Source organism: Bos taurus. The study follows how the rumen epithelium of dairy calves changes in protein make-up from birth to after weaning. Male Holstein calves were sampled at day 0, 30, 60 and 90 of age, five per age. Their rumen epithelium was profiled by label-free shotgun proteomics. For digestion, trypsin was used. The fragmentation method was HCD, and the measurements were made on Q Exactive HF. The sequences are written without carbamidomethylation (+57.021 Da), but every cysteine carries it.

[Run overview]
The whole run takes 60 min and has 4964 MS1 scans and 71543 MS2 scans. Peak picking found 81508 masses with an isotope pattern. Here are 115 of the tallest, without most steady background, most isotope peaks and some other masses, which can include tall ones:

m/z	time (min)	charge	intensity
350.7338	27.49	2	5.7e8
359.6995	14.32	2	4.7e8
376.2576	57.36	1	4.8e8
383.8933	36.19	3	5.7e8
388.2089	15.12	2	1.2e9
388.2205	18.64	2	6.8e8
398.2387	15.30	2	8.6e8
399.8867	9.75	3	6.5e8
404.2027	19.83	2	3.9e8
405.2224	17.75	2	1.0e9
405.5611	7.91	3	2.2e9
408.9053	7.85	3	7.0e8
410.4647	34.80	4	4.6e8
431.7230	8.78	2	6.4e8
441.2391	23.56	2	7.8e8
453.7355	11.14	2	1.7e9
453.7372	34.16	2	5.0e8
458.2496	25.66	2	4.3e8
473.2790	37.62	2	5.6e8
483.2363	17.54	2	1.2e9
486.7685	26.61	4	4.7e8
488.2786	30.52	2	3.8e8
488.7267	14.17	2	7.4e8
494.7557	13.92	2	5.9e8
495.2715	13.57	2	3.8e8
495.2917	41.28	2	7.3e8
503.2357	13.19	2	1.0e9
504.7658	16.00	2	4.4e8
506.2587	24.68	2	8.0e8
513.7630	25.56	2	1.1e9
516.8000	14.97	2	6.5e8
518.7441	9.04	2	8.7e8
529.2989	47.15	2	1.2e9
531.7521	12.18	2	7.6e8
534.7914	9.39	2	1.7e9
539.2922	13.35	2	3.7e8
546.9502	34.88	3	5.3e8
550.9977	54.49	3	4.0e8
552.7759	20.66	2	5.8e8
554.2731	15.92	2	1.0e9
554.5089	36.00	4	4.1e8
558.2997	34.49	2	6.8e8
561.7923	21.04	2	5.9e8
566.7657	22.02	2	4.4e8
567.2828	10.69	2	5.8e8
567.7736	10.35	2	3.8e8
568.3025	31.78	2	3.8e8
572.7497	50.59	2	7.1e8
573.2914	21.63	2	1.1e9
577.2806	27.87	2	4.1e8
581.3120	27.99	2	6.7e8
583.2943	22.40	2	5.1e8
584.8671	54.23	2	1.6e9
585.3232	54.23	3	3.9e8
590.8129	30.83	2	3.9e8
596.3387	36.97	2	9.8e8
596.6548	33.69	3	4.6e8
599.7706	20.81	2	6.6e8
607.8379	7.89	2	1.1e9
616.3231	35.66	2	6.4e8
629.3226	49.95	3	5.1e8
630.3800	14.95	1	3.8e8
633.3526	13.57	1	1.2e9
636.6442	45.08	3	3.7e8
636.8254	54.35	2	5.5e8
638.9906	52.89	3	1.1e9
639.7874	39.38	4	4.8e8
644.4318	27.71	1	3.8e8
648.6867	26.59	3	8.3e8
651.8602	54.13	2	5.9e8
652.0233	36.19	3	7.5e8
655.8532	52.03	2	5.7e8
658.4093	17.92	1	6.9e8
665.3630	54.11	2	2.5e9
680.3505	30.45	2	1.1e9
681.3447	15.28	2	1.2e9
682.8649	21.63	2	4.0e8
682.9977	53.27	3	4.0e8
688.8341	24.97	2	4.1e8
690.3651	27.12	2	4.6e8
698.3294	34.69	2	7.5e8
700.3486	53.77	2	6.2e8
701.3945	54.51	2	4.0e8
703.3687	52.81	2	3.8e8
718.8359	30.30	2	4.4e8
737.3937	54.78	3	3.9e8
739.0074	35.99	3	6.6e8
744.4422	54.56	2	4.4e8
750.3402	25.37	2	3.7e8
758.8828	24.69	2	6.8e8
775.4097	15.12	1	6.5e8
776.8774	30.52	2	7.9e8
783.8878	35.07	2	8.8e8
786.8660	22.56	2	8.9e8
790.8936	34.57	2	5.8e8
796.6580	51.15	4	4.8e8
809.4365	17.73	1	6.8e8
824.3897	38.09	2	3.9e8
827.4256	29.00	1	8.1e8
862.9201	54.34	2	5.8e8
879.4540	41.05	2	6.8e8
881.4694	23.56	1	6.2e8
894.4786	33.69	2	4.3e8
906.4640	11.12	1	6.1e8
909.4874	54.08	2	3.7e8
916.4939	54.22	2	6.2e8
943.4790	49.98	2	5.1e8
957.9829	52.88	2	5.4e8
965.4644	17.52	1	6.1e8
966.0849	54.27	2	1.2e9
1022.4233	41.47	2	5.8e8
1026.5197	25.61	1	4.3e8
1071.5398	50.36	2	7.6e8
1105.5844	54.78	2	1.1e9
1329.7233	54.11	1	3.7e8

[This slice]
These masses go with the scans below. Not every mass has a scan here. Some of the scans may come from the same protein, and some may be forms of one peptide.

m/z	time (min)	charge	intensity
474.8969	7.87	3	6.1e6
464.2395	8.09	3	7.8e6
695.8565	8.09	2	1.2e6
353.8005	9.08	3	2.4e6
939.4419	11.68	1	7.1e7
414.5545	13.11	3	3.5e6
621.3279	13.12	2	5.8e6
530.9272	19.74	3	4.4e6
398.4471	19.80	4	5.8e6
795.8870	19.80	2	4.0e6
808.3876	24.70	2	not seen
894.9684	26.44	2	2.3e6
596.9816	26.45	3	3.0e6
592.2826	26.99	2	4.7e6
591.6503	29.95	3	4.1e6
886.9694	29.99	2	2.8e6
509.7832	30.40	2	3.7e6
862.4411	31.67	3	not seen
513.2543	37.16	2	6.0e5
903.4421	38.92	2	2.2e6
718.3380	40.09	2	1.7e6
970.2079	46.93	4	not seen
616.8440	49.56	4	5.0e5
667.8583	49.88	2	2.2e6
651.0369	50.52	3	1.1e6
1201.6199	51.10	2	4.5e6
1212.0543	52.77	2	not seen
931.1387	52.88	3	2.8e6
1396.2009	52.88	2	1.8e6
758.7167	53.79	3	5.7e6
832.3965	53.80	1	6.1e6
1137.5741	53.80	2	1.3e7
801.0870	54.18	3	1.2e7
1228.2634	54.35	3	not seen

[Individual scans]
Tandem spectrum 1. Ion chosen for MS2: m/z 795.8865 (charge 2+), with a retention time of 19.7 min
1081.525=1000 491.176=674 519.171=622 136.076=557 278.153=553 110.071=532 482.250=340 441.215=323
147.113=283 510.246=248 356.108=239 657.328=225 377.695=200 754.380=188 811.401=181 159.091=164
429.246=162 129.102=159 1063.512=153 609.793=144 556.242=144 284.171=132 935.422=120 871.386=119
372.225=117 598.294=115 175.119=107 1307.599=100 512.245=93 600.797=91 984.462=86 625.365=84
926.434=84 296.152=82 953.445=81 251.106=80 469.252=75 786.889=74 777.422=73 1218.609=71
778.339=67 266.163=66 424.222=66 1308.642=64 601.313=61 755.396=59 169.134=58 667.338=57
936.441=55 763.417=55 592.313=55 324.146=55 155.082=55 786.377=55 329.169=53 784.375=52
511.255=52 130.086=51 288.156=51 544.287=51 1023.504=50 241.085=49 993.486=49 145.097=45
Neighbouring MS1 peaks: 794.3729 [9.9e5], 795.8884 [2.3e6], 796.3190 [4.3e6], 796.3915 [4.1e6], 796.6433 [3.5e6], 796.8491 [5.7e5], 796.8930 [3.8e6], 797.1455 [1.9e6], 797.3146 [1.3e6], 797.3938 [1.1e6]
Interpreted peaks:
147.113 → y1 +K
284.171 → y2 +H
469.252 → y4 +GQ
598.294 → y5 +E
871.386 → y8 +SAD
984.462 → y9 +L
1081.525 → y10 +P
609.793 → y11²⁺ +H
510.246 → b4
993.486 → b9
1307.599 → b12 +EGQ
129.102 → y1-H2O
130.086 → y1-NH3
266.163 → y2-H2O
1063.512 → y10-H2O
600.797 → y11-H2O²⁺
482.250 → a4
786.889 → parent-H2O²⁺
110.071 → imm H
159.091 → imm W
Possible peptides:
  VSWHPLSADEGQHK (prob. 0.99)
Source protein: Collagen alpha-1(XIV) chain (COL14A1, E1BA17)

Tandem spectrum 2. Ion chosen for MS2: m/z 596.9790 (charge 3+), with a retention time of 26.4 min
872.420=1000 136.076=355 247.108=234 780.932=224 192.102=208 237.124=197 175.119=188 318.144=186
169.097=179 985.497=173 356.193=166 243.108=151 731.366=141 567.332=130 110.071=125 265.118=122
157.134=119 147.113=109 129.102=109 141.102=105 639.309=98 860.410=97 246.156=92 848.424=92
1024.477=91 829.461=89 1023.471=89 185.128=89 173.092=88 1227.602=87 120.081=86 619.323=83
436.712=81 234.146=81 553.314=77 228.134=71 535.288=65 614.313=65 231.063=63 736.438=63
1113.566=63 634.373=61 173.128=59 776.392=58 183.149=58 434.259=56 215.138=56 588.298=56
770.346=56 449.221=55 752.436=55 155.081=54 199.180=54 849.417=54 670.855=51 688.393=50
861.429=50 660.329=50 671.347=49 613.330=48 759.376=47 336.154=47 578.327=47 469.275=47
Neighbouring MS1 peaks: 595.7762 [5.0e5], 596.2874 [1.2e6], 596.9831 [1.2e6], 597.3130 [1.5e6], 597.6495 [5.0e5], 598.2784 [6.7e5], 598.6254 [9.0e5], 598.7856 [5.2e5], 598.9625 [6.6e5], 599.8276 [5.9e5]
Interpreted peaks:
175.119 → y1 +R
535.288 → y5
759.376 → y7 +SH
872.420 → y8 +P(+15.99)
436.712 → y8²⁺
985.497 → y9 +I
1113.566 → y10 +Q
1227.602 → y11 +N
614.313 → y11²⁺
670.855 → y12²⁺ +L
265.118 → b2 +YT
336.154 → b3 +A
671.347 → b12²⁺
247.108 → b2-H2O
318.144 → b3-H2O
619.323 → b11-NH3²⁺
237.124 → a2
155.081 → internal TA-H2O
157.134 → internal AI-CO
173.092 → internal TA
185.128 → internal AI
228.134 → internal LN
243.108 → internal NQ
356.193 → internal LNQ
469.275 → internal ILNQ
110.071 → imm H
136.076 → imm Y
Possible peptides:
  YTAILNQIP(+15.99)SHSSSVR (prob. 0.90)
Source protein: Collagen alpha-1(XIV) chain (COL14A1, E1BA17)

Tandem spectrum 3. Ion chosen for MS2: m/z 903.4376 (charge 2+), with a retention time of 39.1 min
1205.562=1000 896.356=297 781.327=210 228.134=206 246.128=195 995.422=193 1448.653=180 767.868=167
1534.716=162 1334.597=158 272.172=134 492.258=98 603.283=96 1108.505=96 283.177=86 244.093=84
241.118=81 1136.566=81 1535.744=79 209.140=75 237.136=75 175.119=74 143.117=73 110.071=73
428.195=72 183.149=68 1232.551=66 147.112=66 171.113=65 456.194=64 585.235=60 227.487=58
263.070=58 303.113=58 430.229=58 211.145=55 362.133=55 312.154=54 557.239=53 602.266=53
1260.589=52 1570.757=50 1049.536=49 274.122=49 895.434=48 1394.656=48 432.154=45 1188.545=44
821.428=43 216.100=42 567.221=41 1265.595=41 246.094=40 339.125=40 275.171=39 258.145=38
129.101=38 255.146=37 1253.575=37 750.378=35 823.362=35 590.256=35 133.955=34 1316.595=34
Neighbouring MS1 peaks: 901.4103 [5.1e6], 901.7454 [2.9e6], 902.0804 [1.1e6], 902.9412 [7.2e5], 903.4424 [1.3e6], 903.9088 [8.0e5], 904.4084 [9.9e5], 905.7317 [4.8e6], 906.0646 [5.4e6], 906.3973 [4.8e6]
Interpreted peaks: none made
Possible peptides: unidentified

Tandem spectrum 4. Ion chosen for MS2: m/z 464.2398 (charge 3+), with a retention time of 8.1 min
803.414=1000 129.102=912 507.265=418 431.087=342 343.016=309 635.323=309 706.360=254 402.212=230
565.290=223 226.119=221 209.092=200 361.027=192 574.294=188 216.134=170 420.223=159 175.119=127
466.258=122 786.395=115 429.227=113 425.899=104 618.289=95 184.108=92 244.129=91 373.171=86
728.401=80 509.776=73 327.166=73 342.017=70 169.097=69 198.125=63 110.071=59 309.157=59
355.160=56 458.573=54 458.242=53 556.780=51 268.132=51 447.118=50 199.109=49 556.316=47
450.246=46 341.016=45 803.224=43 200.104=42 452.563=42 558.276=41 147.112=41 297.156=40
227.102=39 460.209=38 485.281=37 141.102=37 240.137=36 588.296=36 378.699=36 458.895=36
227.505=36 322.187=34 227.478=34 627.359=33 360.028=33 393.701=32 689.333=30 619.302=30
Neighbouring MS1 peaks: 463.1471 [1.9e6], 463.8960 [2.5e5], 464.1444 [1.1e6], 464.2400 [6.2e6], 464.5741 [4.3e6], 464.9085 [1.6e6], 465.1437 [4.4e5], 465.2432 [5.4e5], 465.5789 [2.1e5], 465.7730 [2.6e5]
Interpreted peaks:
175.119 → y1 +R
322.187 → y2 +F
450.246 → y3 +Q
507.265 → y4 +G
635.323 → y5 +Q
706.360 → y6 +A
803.414 → y7 +P
402.212 → y7²⁺
466.258 → y8²⁺ +K
509.776 → y9²⁺ +S
574.294 → y10²⁺ +E
425.899 → y11³⁺ +K
244.129 → b2 +DK
373.171 → b3 +E
460.209 → b4 +S
588.296 → b5 +K
378.699 → b7²⁺ +PA
618.289 → y5-NH3
689.333 → y6-NH3
786.395 → y7-NH3
393.701 → y7-NH3²⁺
565.290 → y10-H2O²⁺
226.119 → b2-H2O
227.102 → b2-NH3
355.160 → b3-H2O
216.134 → a2
458.242 → parent-H2O³⁺
458.573 → parent-NH3³⁺
141.102 → internal PA-CO
169.097 → internal PA
200.104 → internal AQ
297.156 → internal PAQ
Possible peptides:
  DKESKPAQGQFR (prob. 0.99)
Source protein: Collagen alpha-1(XIV) chain (COL14A1, E1BA17)

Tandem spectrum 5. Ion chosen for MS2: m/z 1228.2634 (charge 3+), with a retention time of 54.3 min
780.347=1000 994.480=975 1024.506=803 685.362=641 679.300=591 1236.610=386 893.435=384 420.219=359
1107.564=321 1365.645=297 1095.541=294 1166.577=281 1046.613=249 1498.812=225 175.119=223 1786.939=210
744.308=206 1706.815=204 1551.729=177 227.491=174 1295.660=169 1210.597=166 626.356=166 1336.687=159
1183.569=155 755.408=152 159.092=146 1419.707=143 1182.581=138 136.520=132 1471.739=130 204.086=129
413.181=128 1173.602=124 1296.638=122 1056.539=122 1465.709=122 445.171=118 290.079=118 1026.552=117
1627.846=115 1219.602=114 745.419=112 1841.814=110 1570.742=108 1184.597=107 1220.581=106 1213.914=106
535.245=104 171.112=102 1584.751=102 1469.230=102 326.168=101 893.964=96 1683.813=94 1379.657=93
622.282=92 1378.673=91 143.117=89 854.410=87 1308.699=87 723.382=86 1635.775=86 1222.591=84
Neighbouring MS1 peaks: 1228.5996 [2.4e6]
Interpreted peaks:
175.119 → y1 +R
626.356 → y6
755.408 → y7 +E
1024.506 → y10 +PGD
1095.541 → y11 +A
1166.577 → y12 +A
1336.687 → y14 +GL
1465.709 → y15 +E
744.308 → b6
1378.673 → b12
1635.775 → b14 +QE
1706.815 → b15 +A
893.435 → b16-H2O²⁺
1222.591 → parent-NH3³⁺
326.168 → internal PLD
413.181 → internal WEP
159.092 → imm W
Possible peptides:
  FHSGWEPPLDVLQEAPWEVEGLAAPGDEPAPVSR (prob. 0.90)
Source protein: Epidermal growth factor receptor kinase substrate 8-like protein 2 (EPS8L2, G5E5T1)

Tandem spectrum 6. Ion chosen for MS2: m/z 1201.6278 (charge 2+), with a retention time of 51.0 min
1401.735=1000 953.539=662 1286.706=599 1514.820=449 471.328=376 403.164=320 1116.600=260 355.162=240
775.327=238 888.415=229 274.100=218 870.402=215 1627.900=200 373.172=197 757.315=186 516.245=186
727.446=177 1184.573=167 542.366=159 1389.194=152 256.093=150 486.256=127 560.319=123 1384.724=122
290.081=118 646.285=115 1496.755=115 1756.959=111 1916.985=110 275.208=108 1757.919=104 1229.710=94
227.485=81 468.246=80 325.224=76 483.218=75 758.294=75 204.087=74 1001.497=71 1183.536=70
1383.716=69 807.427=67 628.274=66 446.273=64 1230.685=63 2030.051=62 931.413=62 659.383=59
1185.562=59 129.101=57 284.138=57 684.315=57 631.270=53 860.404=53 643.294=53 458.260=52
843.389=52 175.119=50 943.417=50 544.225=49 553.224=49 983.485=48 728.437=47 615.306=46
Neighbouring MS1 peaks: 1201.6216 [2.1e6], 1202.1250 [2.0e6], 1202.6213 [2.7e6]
Interpreted peaks:
275.208 → y2 +KK
471.328 → y4 +PV
542.366 → y5 +A
727.446 → y7 +GQ
953.539 → y9 +PE
1116.600 → y10 +Y
1286.706 → y12 +GL
1401.735 → y13 +N(+0.98)
1514.820 → y14 +I
1627.900 → y15 +L
1756.959 → y16 +E
1916.985 → y17 +C
2030.051 → y18 +L
274.100 → b3 +DGT
373.172 → b4 +V
486.256 → b5 +L
646.285 → b6 +C
775.327 → b7 +E
888.415 → b8 +L
1001.497 → b9 +I
129.101 → y1-H2O
1383.716 → y13-H2O
1384.724 → y13-NH3
256.093 → b3-H2O
355.162 → b4-H2O
468.246 → b5-H2O
628.274 → b6-H2O
757.315 → b7-H2O
870.402 → b8-H2O
983.485 → b9-H2O
458.260 → a5
290.081 → internal CE
325.224 → internal PVK
403.164 → internal LCE
483.218 → internal PEGQA
516.245 → internal LCEL
Possible peptides:
  DGTVLCELIN(+0.98)GLYPEGQAPVKK (prob. 0.90)
Source protein: Transgelin-2 (TAGLN2, Q5E9F5)

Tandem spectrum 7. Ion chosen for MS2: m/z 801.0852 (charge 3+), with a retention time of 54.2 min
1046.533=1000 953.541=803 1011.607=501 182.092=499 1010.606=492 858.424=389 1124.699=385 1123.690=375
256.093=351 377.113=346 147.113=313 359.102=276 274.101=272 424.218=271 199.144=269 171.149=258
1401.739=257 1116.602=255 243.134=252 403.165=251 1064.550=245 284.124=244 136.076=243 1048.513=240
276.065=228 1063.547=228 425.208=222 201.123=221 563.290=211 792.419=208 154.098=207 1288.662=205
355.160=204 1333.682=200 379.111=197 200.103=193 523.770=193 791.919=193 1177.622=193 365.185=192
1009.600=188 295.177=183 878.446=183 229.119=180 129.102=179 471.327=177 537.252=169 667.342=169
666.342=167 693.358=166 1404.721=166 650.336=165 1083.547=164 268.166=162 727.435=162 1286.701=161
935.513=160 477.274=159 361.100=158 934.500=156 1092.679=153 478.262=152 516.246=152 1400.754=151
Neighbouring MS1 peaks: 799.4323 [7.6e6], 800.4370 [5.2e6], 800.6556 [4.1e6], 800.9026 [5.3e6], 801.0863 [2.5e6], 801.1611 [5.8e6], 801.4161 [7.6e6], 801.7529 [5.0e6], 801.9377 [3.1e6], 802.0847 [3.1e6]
Compared with scan 6, the neutral mass is about 1.01 Da lighter. Recurring here: that scan's b3, y4, y7, y9, y10 and y12. Shifted by that mass: that scan's y13 to 1400.754.
Interpreted peaks:
147.113 → y1 +K
471.327 → y4 +PVK
727.435 → y7 +GQA
953.541 → y9 +PE
477.274 → y9²⁺
1116.602 → y10 +Y
1286.701 → y12 +GL
1400.754 → y13 +N
274.101 → b3 +DGT
129.102 → y1-H2O
935.513 → y9-H2O
256.093 → b3-H2O
355.160 → b4-H2O
268.166 → internal APV
284.124 → internal PEG
403.165 → internal LCE
516.246 → internal LCEL
136.076 → imm Y
Possible peptides:
  DGTVLCELINGLYPEGQAPVKK (prob. 0.90)
Source protein: Transgelin-2 (TAGLN2, Q5E9F5)

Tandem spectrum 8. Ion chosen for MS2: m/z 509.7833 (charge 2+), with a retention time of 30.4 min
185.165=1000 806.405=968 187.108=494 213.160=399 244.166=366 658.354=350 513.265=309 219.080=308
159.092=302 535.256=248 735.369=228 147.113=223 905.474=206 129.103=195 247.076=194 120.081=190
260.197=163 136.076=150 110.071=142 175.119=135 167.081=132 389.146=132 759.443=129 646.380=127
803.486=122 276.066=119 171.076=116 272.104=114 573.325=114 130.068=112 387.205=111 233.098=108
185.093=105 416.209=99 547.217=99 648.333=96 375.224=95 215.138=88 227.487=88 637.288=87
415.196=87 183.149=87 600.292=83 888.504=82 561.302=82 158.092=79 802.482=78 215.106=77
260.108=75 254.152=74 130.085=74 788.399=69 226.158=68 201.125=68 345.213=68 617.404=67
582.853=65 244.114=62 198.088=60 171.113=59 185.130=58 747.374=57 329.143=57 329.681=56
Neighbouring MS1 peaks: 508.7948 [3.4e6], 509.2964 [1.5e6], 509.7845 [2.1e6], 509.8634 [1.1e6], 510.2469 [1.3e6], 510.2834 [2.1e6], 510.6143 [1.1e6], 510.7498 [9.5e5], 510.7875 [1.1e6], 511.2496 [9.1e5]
Interpreted peaks:
147.113 → y1 +K
260.197 → y2 +L
375.224 → y3 +D
535.256 → y4 +C
648.333 → y5 +I
735.369 → y6 +S
806.405 → y7 +A
905.474 → y8 +V
213.160 → b2 +IV
129.103 → y1-H2O
130.085 → y1-NH3
788.399 → y7-H2O
185.165 → a2
389.146 → internal ICD
Possible peptides:
  IVASICDLK (prob. 0.70)
  IVASLCDLK (prob. 0.30)
Leucine and isoleucine cannot be told apart here.
Source protein: Hydroxymethylglutaryl-CoA synthase (HMGCS1, F6RJG0)

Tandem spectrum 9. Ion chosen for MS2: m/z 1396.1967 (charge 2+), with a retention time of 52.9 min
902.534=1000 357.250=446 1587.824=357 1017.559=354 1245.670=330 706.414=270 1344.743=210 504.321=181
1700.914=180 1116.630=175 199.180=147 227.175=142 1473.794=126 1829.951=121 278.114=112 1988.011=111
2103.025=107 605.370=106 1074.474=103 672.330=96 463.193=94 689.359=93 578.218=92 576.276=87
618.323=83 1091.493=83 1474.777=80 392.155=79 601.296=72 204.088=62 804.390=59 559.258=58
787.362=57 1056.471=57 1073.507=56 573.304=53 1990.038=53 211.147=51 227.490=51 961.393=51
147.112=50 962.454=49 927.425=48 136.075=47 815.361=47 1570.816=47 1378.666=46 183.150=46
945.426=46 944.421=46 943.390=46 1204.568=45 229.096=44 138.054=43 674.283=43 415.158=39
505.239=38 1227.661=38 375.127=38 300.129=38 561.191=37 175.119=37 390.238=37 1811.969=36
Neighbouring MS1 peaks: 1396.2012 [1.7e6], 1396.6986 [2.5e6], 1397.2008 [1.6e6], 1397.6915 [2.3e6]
Interpreted peaks:
147.112 → y1 +K
357.250 → y3 +PL
504.321 → y4 +F
605.370 → y5 +T
706.414 → y6 +T
902.534 → y8 +PV
1017.559 → y9 +D
1116.630 → y10 +V
1245.670 → y11 +E
1344.743 → y12 +V
1473.794 → y13 +E
1587.824 → y14 +N
1700.914 → y15 +I
1829.951 → y16 +E
1988.011 → y18 +GT
2103.025 → y19 +D
227.175 → b2 +II
390.238 → b3 +Y
618.323 → b5 +NN
689.359 → b6 +A
804.390 → b7 +D
962.454 → b9 +GT
1091.493 → b10 +E
1204.568 → b11 +I
1227.661 → y11-H2O
1570.816 → y14-NH3
601.296 → b5-NH3
672.330 → b6-NH3
787.362 → b7-NH3
945.426 → b9-NH3
1074.474 → b10-NH3
199.180 → a2
278.114 → internal YN
300.129 → internal NNA
392.155 → internal YNN
415.158 → internal NNAD
463.193 → internal YNNA
505.239 → internal IYNN
136.075 → imm Y
Possible peptides:
  IIYNNADGTEINEVEVDPVTTFPLK (prob. 0.99)
Source protein: Collagen alpha-1(XIV) chain (COL14A1, E1BA17)

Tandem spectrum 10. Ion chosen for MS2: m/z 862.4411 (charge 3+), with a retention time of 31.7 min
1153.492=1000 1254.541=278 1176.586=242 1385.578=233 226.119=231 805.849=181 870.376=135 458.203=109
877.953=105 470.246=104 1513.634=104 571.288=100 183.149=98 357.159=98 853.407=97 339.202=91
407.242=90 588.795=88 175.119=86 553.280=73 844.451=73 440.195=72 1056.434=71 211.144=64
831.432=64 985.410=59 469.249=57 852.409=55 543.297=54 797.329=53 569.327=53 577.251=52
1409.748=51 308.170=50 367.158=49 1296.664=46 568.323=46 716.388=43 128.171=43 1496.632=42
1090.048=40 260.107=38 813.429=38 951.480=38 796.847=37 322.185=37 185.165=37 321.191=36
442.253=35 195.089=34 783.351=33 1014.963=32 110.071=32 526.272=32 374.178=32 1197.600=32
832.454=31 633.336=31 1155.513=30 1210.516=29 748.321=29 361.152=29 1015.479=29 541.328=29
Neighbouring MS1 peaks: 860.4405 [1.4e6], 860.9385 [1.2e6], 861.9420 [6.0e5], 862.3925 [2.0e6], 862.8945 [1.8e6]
Interpreted peaks:
175.119 → y1 +R
852.409 → y7
951.480 → y8 +V
1176.586 → y10 +PQ
588.795 → y10²⁺
877.953 → y16²⁺
1090.048 → y20²⁺
195.089 → b2 +HG
308.170 → b3 +L
407.242 → b4 +V
633.336 → b6 +PE
831.432 → b8 +PT
1197.600 → b12
1296.664 → b13 +V
1409.748 → b14 +L
813.429 → b8-H2O
110.071 → imm H
Possible peptides:
  HGLVPEPTPPGDVLPQVSSQHTHR (prob. 0.90)
Source protein: Epidermal growth factor receptor kinase substrate 8-like protein 2 (EPS8L2, G5E5T1)
Further peaks fit a co-eluting peptide: LPQMTPADSGEYVCR, charge 2, m/z 862.39; its peaks: b2 211.144, b3 339.202, b4 470.246, b5 571.288, y6 783.351, y7 870.376, y8 985.410, y10 1153.492, y11 1254.541, y12 1385.578

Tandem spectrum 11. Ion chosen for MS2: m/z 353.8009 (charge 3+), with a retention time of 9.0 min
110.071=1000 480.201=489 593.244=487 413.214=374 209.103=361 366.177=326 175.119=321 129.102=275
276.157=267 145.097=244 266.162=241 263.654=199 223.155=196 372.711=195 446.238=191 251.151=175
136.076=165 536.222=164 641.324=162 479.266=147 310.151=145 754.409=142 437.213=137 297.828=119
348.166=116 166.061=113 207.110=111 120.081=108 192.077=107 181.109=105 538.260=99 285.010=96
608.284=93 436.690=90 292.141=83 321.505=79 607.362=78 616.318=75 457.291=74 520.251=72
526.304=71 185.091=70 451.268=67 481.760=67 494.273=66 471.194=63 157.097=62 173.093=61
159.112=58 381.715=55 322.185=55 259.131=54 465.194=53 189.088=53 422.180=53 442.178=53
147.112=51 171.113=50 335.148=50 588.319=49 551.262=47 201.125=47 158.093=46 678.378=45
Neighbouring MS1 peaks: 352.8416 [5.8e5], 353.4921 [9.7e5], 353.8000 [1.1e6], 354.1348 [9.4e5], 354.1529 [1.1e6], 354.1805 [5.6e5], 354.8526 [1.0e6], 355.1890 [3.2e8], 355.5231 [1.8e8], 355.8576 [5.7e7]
Interpreted peaks: none made
Possible peptides: not identified

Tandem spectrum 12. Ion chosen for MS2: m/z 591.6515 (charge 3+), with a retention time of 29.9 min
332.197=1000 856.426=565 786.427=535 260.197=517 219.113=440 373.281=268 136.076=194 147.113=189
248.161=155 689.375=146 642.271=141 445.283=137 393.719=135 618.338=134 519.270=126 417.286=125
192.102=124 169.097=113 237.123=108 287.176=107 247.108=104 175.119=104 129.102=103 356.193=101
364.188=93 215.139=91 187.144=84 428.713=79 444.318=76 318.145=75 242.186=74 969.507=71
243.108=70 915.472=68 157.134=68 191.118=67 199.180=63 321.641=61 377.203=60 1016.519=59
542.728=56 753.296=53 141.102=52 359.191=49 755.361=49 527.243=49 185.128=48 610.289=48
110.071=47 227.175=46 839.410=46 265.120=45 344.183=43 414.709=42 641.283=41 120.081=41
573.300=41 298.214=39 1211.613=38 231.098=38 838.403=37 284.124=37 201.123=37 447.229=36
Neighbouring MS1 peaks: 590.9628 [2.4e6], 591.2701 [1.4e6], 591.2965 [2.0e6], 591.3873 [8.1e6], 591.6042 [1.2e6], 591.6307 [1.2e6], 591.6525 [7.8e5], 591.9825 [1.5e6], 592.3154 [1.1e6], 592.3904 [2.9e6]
Against scan 2, this peptide measures about 15.98 Da lighter. The peaks in common include scan 2's b2 and y1. Moved by the same mass, divided by the ion's charge: scan 2's y8 to 856.426, y8²⁺ to 428.713, y9 to 969.507, y11 to 1211.613.
Interpreted peaks:
175.119 → y1 +R
856.426 → y8
428.713 → y8²⁺
969.507 → y9 +I
1211.613 → y11 +NQ
265.120 → b2 +YT
838.403 → y8-H2O
839.410 → y8-NH3
247.108 → b2-H2O
318.145 → b3-H2O
237.123 → a2
298.214 → internal AIL
356.193 → internal LNQ
110.071 → imm H
136.076 → imm Y
Possible peptides:
  YTAILNQIPSHSSSVR (prob. 0.90)
Source protein: Collagen alpha-1(XIV) chain (COL14A1, E1BA17)

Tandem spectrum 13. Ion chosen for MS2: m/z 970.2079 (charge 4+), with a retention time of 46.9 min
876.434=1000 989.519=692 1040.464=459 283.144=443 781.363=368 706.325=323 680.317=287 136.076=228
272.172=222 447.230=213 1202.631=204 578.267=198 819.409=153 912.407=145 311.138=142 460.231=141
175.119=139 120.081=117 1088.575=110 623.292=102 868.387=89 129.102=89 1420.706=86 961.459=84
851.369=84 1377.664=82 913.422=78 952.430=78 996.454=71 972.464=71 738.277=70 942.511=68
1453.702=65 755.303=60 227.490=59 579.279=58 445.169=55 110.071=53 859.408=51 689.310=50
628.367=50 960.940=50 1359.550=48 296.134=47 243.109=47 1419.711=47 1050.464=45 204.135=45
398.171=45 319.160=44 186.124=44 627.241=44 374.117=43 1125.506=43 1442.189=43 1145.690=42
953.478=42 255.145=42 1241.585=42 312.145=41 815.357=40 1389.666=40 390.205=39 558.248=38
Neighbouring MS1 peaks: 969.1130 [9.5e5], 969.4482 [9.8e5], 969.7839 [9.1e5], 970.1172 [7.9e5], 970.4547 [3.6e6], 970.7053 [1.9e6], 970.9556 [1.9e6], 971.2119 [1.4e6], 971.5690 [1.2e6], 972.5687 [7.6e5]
Interpreted peaks:
175.119 → y1 +R
272.172 → y2 +P
460.231 → y4 +GM
623.292 → y5 +Y
680.317 → y6 +G
781.363 → y7 +T
912.407 → y8 +M
1040.464 → y10 +AG
961.459 → y28³⁺
311.138 → b2 +YF
398.171 → b3 +S
627.241 → b5 +DN
755.303 → b6 +Q
868.387 → b7 +L
996.454 → b8 +Q
255.145 → y2-NH3
738.277 → b6-NH3
283.144 → a2
186.124 → internal GK
243.109 → internal NQ
445.169 → internal SDNQ
120.081 → imm F
136.076 → imm Y
Possible peptides:
  YFSDNQLQEGKNVIGLQMGTNR(+0.98)GASQAGMTGYGMPR (prob. 0.25)
  YFSDNQLQEGKN(+0.98)VIGLQMGTNRGASQAGMTGYGMPR (prob. 0.20)
  YFSDNQLQEGKNVIGLQMGTNRGASQAGMTGYGMPR with an M+1 precursor (prob. 0.15)
  YFSDNQLQEGKNVIGLQMGTN(+0.98)RGASQAGMTGYGMPR (prob. 0.15)
Source protein: Transgelin-2 (TAGLN2, Q5E9F5), if the peptide is right

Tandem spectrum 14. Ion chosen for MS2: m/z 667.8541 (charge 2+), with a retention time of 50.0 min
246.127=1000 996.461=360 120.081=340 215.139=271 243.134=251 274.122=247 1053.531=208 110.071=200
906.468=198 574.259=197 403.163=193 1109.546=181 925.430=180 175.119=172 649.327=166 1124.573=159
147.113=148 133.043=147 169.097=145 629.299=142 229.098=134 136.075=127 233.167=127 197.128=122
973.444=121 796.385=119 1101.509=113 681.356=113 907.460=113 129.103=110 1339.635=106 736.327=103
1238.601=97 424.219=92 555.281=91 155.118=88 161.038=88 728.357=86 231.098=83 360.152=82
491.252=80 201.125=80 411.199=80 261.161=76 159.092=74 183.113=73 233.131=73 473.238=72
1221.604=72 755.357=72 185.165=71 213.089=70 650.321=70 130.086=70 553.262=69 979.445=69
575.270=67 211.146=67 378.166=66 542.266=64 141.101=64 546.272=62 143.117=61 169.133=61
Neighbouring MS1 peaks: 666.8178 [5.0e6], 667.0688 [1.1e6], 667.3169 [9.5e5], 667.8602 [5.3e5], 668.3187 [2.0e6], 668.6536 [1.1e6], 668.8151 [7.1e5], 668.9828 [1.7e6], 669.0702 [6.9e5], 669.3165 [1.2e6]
Interpreted peaks:
175.119 → y1 +R
649.327 → y5
906.468 → y8 +GSI
1053.531 → y9 +F
1124.573 → y10 +A
1221.604 → y11 +P
211.146 → b2 +IP
120.081 → imm F
Possible peptides:
  IPAFGSIPTEFR (prob. 0.90)
Source protein: Xanthine dehydrogenase/oxidase (XDH, P80457)
Further peaks fit a co-eluting peptide: CLELFTELAEDKENYK, charge 3, m/z 667.99; its peaks: y1 147.113, b2 274.122, b3 403.163, y3 424.219, y4 553.262, y5 681.356, y6 796.385, y7 925.430, y8 996.461, y9 1109.546, y11 1339.635

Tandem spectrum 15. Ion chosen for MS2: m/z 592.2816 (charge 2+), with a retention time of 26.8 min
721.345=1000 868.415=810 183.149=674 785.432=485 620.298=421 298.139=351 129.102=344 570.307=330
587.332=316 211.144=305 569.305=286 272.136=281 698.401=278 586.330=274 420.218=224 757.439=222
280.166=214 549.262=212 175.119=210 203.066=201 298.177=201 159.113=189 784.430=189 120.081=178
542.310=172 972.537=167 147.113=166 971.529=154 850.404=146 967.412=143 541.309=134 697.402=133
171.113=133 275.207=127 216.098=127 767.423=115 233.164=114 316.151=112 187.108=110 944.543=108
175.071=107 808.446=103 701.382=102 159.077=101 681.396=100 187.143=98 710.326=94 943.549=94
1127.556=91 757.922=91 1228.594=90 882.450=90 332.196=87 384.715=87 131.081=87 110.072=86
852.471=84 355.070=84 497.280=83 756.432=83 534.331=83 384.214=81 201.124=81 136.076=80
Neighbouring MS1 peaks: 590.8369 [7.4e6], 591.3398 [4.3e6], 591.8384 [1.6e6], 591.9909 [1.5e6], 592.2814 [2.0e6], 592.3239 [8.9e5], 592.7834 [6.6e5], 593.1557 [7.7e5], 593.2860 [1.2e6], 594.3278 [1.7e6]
Interpreted peaks:
175.119 → y1 +R
420.218 → y4 +SGT
549.262 → y5 +E
620.298 → y6 +A
721.345 → y7 +T
868.415 → y8 +F
203.066 → b2 +DS
316.151 → b3 +L
850.404 → y8-H2O
298.139 → b3-H2O
175.071 → a2
120.081 → imm F
Possible peptides:
  DSLFTAESGTR (prob. 0.99)
Source protein: Collagen alpha-1(XIV) chain (COL14A1, E1BA17)

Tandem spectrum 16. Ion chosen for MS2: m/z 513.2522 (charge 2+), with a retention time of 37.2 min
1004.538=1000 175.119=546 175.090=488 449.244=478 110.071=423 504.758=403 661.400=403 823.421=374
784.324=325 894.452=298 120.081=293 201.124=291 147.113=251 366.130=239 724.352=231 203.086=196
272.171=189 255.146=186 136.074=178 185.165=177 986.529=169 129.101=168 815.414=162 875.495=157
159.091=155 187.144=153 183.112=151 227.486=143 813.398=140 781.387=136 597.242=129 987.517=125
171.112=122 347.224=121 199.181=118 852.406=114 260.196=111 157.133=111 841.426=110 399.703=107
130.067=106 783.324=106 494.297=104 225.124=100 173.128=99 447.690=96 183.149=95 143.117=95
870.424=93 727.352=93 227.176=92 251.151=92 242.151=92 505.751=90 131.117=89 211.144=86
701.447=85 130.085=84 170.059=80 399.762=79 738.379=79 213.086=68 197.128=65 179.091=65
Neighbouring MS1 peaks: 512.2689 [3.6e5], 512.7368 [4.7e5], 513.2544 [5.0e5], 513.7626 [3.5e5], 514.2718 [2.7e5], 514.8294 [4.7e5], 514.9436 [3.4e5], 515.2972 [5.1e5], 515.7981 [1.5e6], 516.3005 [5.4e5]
Interpreted peaks:
147.113 → y1 +K
260.196 → y2 +L
347.224 → y3 +S
494.297 → y4 +F
724.352 → y6 +DD
823.421 → y7 +V
894.452 → y8 +A
203.086 → b2 +MA
129.101 → y1-H2O
130.085 → y1-NH3
175.090 → a2
120.081 → imm F
Possible peptides:
  MAVDDFSLK (prob. 0.99)
Source protein: Keratin 23 (KRT23, F1MI65) (or a close relative)

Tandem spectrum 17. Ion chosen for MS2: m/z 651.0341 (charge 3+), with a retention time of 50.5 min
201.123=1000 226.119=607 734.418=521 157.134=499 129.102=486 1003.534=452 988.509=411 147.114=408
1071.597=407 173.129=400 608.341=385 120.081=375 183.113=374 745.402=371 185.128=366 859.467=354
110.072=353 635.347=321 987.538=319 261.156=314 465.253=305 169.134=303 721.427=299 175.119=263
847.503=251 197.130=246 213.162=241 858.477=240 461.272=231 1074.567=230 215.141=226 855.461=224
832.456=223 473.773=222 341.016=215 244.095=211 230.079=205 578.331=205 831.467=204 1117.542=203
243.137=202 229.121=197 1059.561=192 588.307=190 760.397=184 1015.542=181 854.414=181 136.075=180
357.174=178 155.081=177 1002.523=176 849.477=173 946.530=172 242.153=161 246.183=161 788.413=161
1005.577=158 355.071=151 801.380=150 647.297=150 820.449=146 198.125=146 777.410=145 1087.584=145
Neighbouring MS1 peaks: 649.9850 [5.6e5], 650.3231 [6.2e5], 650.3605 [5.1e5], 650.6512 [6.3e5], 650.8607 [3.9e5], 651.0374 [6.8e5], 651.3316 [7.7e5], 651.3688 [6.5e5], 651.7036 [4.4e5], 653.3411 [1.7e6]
Interpreted peaks:
147.114 → y1 +K
261.156 → y2 +N
461.272 → y4 +SL
608.341 → y5 +F
721.427 → y6 +L
849.477 → y7 +Q
946.530 → y8 +P
473.773 → y8²⁺
465.253 → b4
578.331 → b5 +L
635.347 → b6 +G
734.418 → b7 +V
847.503 → b8 +L
1005.577 → b10 +TG
129.102 → y1-H2O
831.467 → y7-H2O
832.456 → y7-NH3
1087.584 → y10-NH3
110.072 → imm H
120.081 → imm F
Possible peptides:
  VVEHLGVLTGPQLFSLNK (prob. 0.90)
Source protein: Epidermal growth factor receptor kinase substrate 8-like protein 2 (EPS8L2, G5E5T1)

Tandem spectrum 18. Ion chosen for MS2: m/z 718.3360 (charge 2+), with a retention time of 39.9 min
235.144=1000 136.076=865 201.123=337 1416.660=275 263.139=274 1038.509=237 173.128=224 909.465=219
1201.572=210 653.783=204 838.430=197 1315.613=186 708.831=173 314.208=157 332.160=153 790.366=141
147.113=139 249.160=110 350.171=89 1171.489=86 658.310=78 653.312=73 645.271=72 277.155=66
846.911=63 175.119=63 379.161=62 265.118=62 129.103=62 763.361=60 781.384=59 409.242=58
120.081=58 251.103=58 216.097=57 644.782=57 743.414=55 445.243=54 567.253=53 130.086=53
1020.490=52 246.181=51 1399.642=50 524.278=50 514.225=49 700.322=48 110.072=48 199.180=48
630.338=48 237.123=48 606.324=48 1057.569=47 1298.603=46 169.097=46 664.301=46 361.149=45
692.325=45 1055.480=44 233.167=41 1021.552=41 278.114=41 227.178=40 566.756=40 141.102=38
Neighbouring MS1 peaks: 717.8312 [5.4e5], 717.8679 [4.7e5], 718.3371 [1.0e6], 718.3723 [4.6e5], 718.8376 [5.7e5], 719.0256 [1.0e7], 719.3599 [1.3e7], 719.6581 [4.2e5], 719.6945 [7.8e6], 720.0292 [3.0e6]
Interpreted peaks:
147.113 → y1 +K
700.322 → b7
129.103 → y1-H2O
130.086 → y1-NH3
Possible peptides:
  QQGGSELEELMSK (prob. 0.60)
Source protein: Epidermal growth factor receptor kinase substrate 8-like protein 2 (EPS8L2, G5E5T1), if the peptide is right
Further peaks fit a co-eluting peptide: YVSLIYTNYEAGKEDYVK, charge 3, m/z 719.02; its peaks: y2 246.181, b2 263.139, b3 350.171, y3 409.242, y5 653.312, y7 838.430, y8 909.465, y9 1038.509, y10 1201.572, y11 1315.613, y12 1416.660

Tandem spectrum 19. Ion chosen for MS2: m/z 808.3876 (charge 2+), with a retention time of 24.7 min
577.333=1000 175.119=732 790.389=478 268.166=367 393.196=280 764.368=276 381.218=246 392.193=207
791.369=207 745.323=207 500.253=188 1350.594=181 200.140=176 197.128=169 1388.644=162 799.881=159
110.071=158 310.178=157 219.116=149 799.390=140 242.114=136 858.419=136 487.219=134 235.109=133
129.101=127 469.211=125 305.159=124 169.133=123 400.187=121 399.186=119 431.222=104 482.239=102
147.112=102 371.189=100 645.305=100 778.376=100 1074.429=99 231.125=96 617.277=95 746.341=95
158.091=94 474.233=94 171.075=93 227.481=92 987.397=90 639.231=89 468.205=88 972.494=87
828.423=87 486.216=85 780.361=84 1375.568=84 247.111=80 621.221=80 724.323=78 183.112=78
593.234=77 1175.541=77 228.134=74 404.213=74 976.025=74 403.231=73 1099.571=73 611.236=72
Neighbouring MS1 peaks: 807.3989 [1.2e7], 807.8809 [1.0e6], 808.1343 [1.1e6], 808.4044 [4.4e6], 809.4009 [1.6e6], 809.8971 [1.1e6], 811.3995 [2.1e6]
Interpreted peaks:
175.119 → y1 +R
393.196 → y3 +MS
617.277 → y5 +SH
858.419 → y7 +IQ
1099.571 → y9 +QL
1388.644 → y11 +CE
228.134 → b2 +QV
158.091 → y1-NH3
200.140 → a2
799.390 → parent-H2O²⁺
799.881 → parent-NH3²⁺
371.189 → internal EQL
110.071 → imm H
Possible peptides:
  QVCEQLIQSHMSR (prob. 0.99)
Source protein: Collagen alpha-1(XIV) chain (COL14A1, E1BA17)

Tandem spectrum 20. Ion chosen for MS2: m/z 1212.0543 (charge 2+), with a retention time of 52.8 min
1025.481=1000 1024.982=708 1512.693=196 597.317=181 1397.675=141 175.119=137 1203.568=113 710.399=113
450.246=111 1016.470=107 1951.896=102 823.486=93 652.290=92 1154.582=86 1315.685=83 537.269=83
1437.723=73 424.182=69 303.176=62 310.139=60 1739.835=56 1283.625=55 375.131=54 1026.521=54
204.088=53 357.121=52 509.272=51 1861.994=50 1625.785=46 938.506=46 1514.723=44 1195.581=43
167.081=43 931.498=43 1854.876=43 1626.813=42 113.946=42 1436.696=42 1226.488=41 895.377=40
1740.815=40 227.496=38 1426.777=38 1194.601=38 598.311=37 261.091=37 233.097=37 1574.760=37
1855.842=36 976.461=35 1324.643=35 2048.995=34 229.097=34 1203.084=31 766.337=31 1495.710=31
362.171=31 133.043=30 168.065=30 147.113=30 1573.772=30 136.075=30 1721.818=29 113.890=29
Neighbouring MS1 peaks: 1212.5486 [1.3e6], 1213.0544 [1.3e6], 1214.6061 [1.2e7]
Interpreted peaks:
175.119 → y1 +R
303.176 → y2 +Q
450.246 → y3 +F
597.317 → y4 +F
710.399 → y5 +I
823.486 → y6 +I
938.506 → y7 +D
1154.582 → y9 +ES
1283.625 → y10 +E
1397.675 → y11 +N
1512.693 → y12 +D
1625.785 → y13 +I
1739.835 → y14 +N
1854.876 → y15 +D
1951.896 → y16 +P
976.461 → y16²⁺
2048.995 → y17 +P
1024.982 → y17²⁺
261.091 → b2 +EM
375.131 → b3 +N
1721.818 → y14-H2O
1016.470 → y17-NH3²⁺
357.121 → b3-H2O
233.097 → a2
310.139 → internal PPD
424.182 → internal NPPD
537.269 → internal PPDNI
652.290 → internal PPDNID
1025.481 → y17²⁺ iso1
Possible peptides:
  EMNPPDNIDNEESDIIFFQR (prob. 0.90)
Source protein: Interleukin-18 (IL18, Q9TU73)

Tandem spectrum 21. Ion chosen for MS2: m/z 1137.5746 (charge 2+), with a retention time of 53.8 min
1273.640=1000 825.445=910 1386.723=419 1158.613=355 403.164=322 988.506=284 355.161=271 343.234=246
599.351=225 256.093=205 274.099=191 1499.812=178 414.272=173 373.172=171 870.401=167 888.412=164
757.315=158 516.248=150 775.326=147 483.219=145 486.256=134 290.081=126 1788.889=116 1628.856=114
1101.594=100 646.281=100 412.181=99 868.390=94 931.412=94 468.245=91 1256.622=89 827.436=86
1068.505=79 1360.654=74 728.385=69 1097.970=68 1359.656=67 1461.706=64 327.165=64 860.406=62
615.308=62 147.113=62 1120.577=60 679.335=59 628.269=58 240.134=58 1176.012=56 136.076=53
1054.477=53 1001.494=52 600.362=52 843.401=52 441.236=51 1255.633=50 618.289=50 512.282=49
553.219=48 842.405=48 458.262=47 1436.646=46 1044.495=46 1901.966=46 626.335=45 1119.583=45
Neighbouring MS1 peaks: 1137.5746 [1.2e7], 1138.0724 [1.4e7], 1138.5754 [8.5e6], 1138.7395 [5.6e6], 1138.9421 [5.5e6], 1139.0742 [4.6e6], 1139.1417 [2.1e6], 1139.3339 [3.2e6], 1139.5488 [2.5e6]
Against scan 6, the neutral mass is about 128.11 Da lighter. Recurring here: that scan's b4, b5, b6, b7, b8 and b9. Moved by the same mass: scan 6's y7 to 599.351 (y6 here), y9 to 825.445 (y8 here), y10 to 988.506 (y9 here), y12 to 1158.613 (y11 here), y13 to 1273.640 (y12 here).
Interpreted peaks:
147.113 → y1 +K
343.234 → y3 +PV
414.272 → y4 +A
599.351 → y6 +GQ
728.385 → y7 +E
825.445 → y8 +P
988.506 → y9 +Y
1101.594 → y10 +L
1158.613 → y11 +G
1273.640 → y12 +N(+0.98)
1386.723 → y13 +I
1499.812 → y14 +L
1628.856 → y15 +E
1788.889 → y16 +C
1901.966 → y17 +L
373.172 → b4
486.256 → b5 +L
646.281 → b6 +C
775.326 → b7 +E
888.412 → b8 +L
1001.494 → b9 +I
1255.633 → y12-H2O
1256.622 → y12-NH3
256.093 → b3-H2O
355.161 → b4-H2O
468.245 → b5-H2O
628.269 → b6-H2O
757.315 → b7-H2O
870.401 → b8-H2O
458.262 → a5
618.289 → a6
290.081 → internal CE
403.164 → internal LCE
412.181 → internal PEGQ
483.219 → internal PEGQA
516.248 → internal LCEL
136.076 → imm Y
Possible peptides:
  DGTVLCELIN(+0.98)GLYPEGQAPVK (prob. 0.99)
Source protein: Transgelin-2 (TAGLN2, Q5E9F5)

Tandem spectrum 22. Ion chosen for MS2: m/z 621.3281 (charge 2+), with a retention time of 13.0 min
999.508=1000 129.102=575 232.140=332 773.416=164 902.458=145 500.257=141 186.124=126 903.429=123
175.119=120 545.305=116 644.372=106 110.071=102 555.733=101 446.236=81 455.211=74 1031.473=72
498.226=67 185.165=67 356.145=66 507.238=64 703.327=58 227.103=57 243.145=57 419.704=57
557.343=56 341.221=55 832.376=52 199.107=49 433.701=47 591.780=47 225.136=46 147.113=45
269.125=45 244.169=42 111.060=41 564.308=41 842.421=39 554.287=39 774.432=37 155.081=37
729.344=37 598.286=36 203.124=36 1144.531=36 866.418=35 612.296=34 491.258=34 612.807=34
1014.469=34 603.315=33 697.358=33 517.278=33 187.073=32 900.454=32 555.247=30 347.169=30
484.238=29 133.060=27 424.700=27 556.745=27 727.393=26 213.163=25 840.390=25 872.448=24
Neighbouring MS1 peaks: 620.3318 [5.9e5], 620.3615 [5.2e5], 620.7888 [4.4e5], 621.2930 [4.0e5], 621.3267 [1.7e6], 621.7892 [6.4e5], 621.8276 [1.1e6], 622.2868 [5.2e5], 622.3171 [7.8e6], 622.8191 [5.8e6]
Interpreted peaks:
175.119 → y1 +R
232.140 → y2 +G
347.169 → y3 +D
446.236 → y4 +V
545.305 → y5 +V
644.372 → y6 +V
773.416 → y7 +E
902.458 → y8 +E
999.508 → y9 +P
500.257 → y9²⁺
564.308 → y10²⁺ +K
243.145 → b3 +GGK
598.286 → b6 +PEE
697.358 → b7 +V
491.258 → y9-H2O²⁺
225.136 → b3-H2O
186.124 → internal GK
199.107 → internal PE-CO
227.103 → internal PE
356.145 → internal PEE
455.211 → internal PEEV
484.238 → internal KPEE
Possible peptides:
  GGKPEEVVVDGR (prob. 0.99)
Source protein: Collagen alpha-1(XIV) chain (COL14A1, E1BA17)

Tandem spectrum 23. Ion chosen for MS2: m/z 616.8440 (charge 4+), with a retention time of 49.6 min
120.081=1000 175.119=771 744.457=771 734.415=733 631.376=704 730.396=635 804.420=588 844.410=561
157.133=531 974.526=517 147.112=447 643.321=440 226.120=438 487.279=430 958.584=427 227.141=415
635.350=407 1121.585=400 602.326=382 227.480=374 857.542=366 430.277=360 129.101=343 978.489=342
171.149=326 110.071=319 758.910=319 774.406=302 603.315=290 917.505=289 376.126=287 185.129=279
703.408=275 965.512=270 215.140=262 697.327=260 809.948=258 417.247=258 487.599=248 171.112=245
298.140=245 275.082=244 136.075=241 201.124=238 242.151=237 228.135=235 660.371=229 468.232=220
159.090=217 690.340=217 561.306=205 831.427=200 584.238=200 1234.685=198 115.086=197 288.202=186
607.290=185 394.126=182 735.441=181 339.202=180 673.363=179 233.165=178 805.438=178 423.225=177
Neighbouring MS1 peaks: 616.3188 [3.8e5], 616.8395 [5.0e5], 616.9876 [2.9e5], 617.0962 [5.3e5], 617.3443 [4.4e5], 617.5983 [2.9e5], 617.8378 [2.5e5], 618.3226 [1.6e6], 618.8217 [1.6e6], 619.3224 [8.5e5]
Against scan 17, the neutral mass is about 513.27 Da heavier. Recurring here: scan 17's b6 and b7. Shifted by that mass: that scan's y1 to 660.371 (y5 here), y2 to 774.406 (y6 here), y4 to 974.526 (y8 here), y5 to 1121.585 (y9 here), y6 to 1234.685 (y10 here).
Interpreted peaks:
175.119 → y1 +R
288.202 → y2 +L
417.247 → y3 +E
660.371 → y5 +KD
774.406 → y6 +N
974.526 → y8 +SL
1121.585 → y9 +F
561.306 → y9²⁺
1234.685 → y10 +L
730.396 → y12²⁺ +PQ
758.910 → y13²⁺ +G
635.350 → b6
734.415 → b7 +V
673.363 → y11-NH3²⁺
171.149 → a2
339.202 → internal PQL
110.071 → imm H
120.081 → imm F
Possible peptides:
  VVEHLGVLTGPQLFSLNKDELR (prob. 0.99)
Source protein: Epidermal growth factor receptor kinase substrate 8-like protein 2 (EPS8L2, G5E5T1)

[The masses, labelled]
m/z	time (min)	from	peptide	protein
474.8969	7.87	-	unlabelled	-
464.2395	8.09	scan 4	DKESKPAQGQFR	COL14A1
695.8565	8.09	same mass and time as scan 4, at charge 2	DKESKPAQGQFR	COL14A1
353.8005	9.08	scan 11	unlabelled	-
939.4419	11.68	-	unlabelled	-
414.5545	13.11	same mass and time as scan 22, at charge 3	GGKPEEVVVDGR	COL14A1
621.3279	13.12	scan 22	GGKPEEVVVDGR	COL14A1
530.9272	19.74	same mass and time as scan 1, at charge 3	VSWHPLSADEGQHK	COL14A1
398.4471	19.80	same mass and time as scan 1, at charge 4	VSWHPLSADEGQHK	COL14A1
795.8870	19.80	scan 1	VSWHPLSADEGQHK	COL14A1
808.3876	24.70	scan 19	QVCEQLIQSHMSR	COL14A1
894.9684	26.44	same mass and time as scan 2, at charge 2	YTAILNQIP(+15.99)SHSSSVR	COL14A1
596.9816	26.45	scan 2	YTAILNQIP(+15.99)SHSSSVR	COL14A1
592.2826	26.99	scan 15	DSLFTAESGTR	COL14A1
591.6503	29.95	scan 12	YTAILNQIPSHSSSVR	COL14A1
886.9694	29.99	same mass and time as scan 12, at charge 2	YTAILNQIPSHSSSVR	COL14A1
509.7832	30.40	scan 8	IVASICDLK (I or L uncertain)	HMGCS1
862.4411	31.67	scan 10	HGLVPEPTPPGDVLPQVSSQHTHR	EPS8L2
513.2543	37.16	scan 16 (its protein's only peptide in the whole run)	MAVDDFSLK	KRT23 (or a close relative) (rests on one peptide)
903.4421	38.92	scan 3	unlabelled	-
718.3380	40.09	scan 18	QQGGSELEELMSK (uncertain)	EPS8L2, if the peptide is right
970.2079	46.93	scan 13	YFSDNQLQEGKNVIGLQMGTNR(+0.98)GASQAGMTGYGMPR (only a guess)	TAGLN2, if the peptide is right
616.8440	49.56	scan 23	VVEHLGVLTGPQLFSLNKDELR	EPS8L2
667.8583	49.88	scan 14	IPAFGSIPTEFR	XDH
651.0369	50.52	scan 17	VVEHLGVLTGPQLFSLNK	EPS8L2
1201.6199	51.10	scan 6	DGTVLCELIN(+0.98)GLYPEGQAPVKK	TAGLN2
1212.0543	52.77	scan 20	EMNPPDNIDNEESDIIFFQR	IL18
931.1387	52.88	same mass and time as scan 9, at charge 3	IIYNNADGTEINEVEVDPVTTFPLK	COL14A1
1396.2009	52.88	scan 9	IIYNNADGTEINEVEVDPVTTFPLK	COL14A1
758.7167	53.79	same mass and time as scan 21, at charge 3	DGTVLCELIN(+0.98)GLYPEGQAPVK	TAGLN2
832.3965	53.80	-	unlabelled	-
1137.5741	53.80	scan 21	DGTVLCELIN(+0.98)GLYPEGQAPVK	TAGLN2
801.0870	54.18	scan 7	DGTVLCELINGLYPEGQAPVKK	TAGLN2
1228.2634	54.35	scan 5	FHSGWEPPLDVLQEAPWEVEGLAAPGDEPAPVSR	EPS8L2

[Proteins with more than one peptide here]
- Scans 1, 2, 4, 9, 12, 15, 19 and 22: 7 peptides of Collagen alpha-1(XIV) chain (COL14A1, E1BA17). These scans cover residues 112-123, 400-411, 575-599, 650-663, 1130-1140 and 1631-1659 of its 1789 residues.
- Scans 5, 10, 17 and 23: 4 peptides of Epidermal growth factor receptor kinase substrate 8-like protein 2 (EPS8L2, G5E5T1). These scans cover residues 558-591, 600-623 and 781-802 of its 851 residues. Scan 18 may belong here too.
- Scans 6, 7 and 21: 2 peptides of Transgelin-2 (TAGLN2, Q5E9F5). These scans cover residues 58-79 of its 199 residues. Scan 13 may belong here too.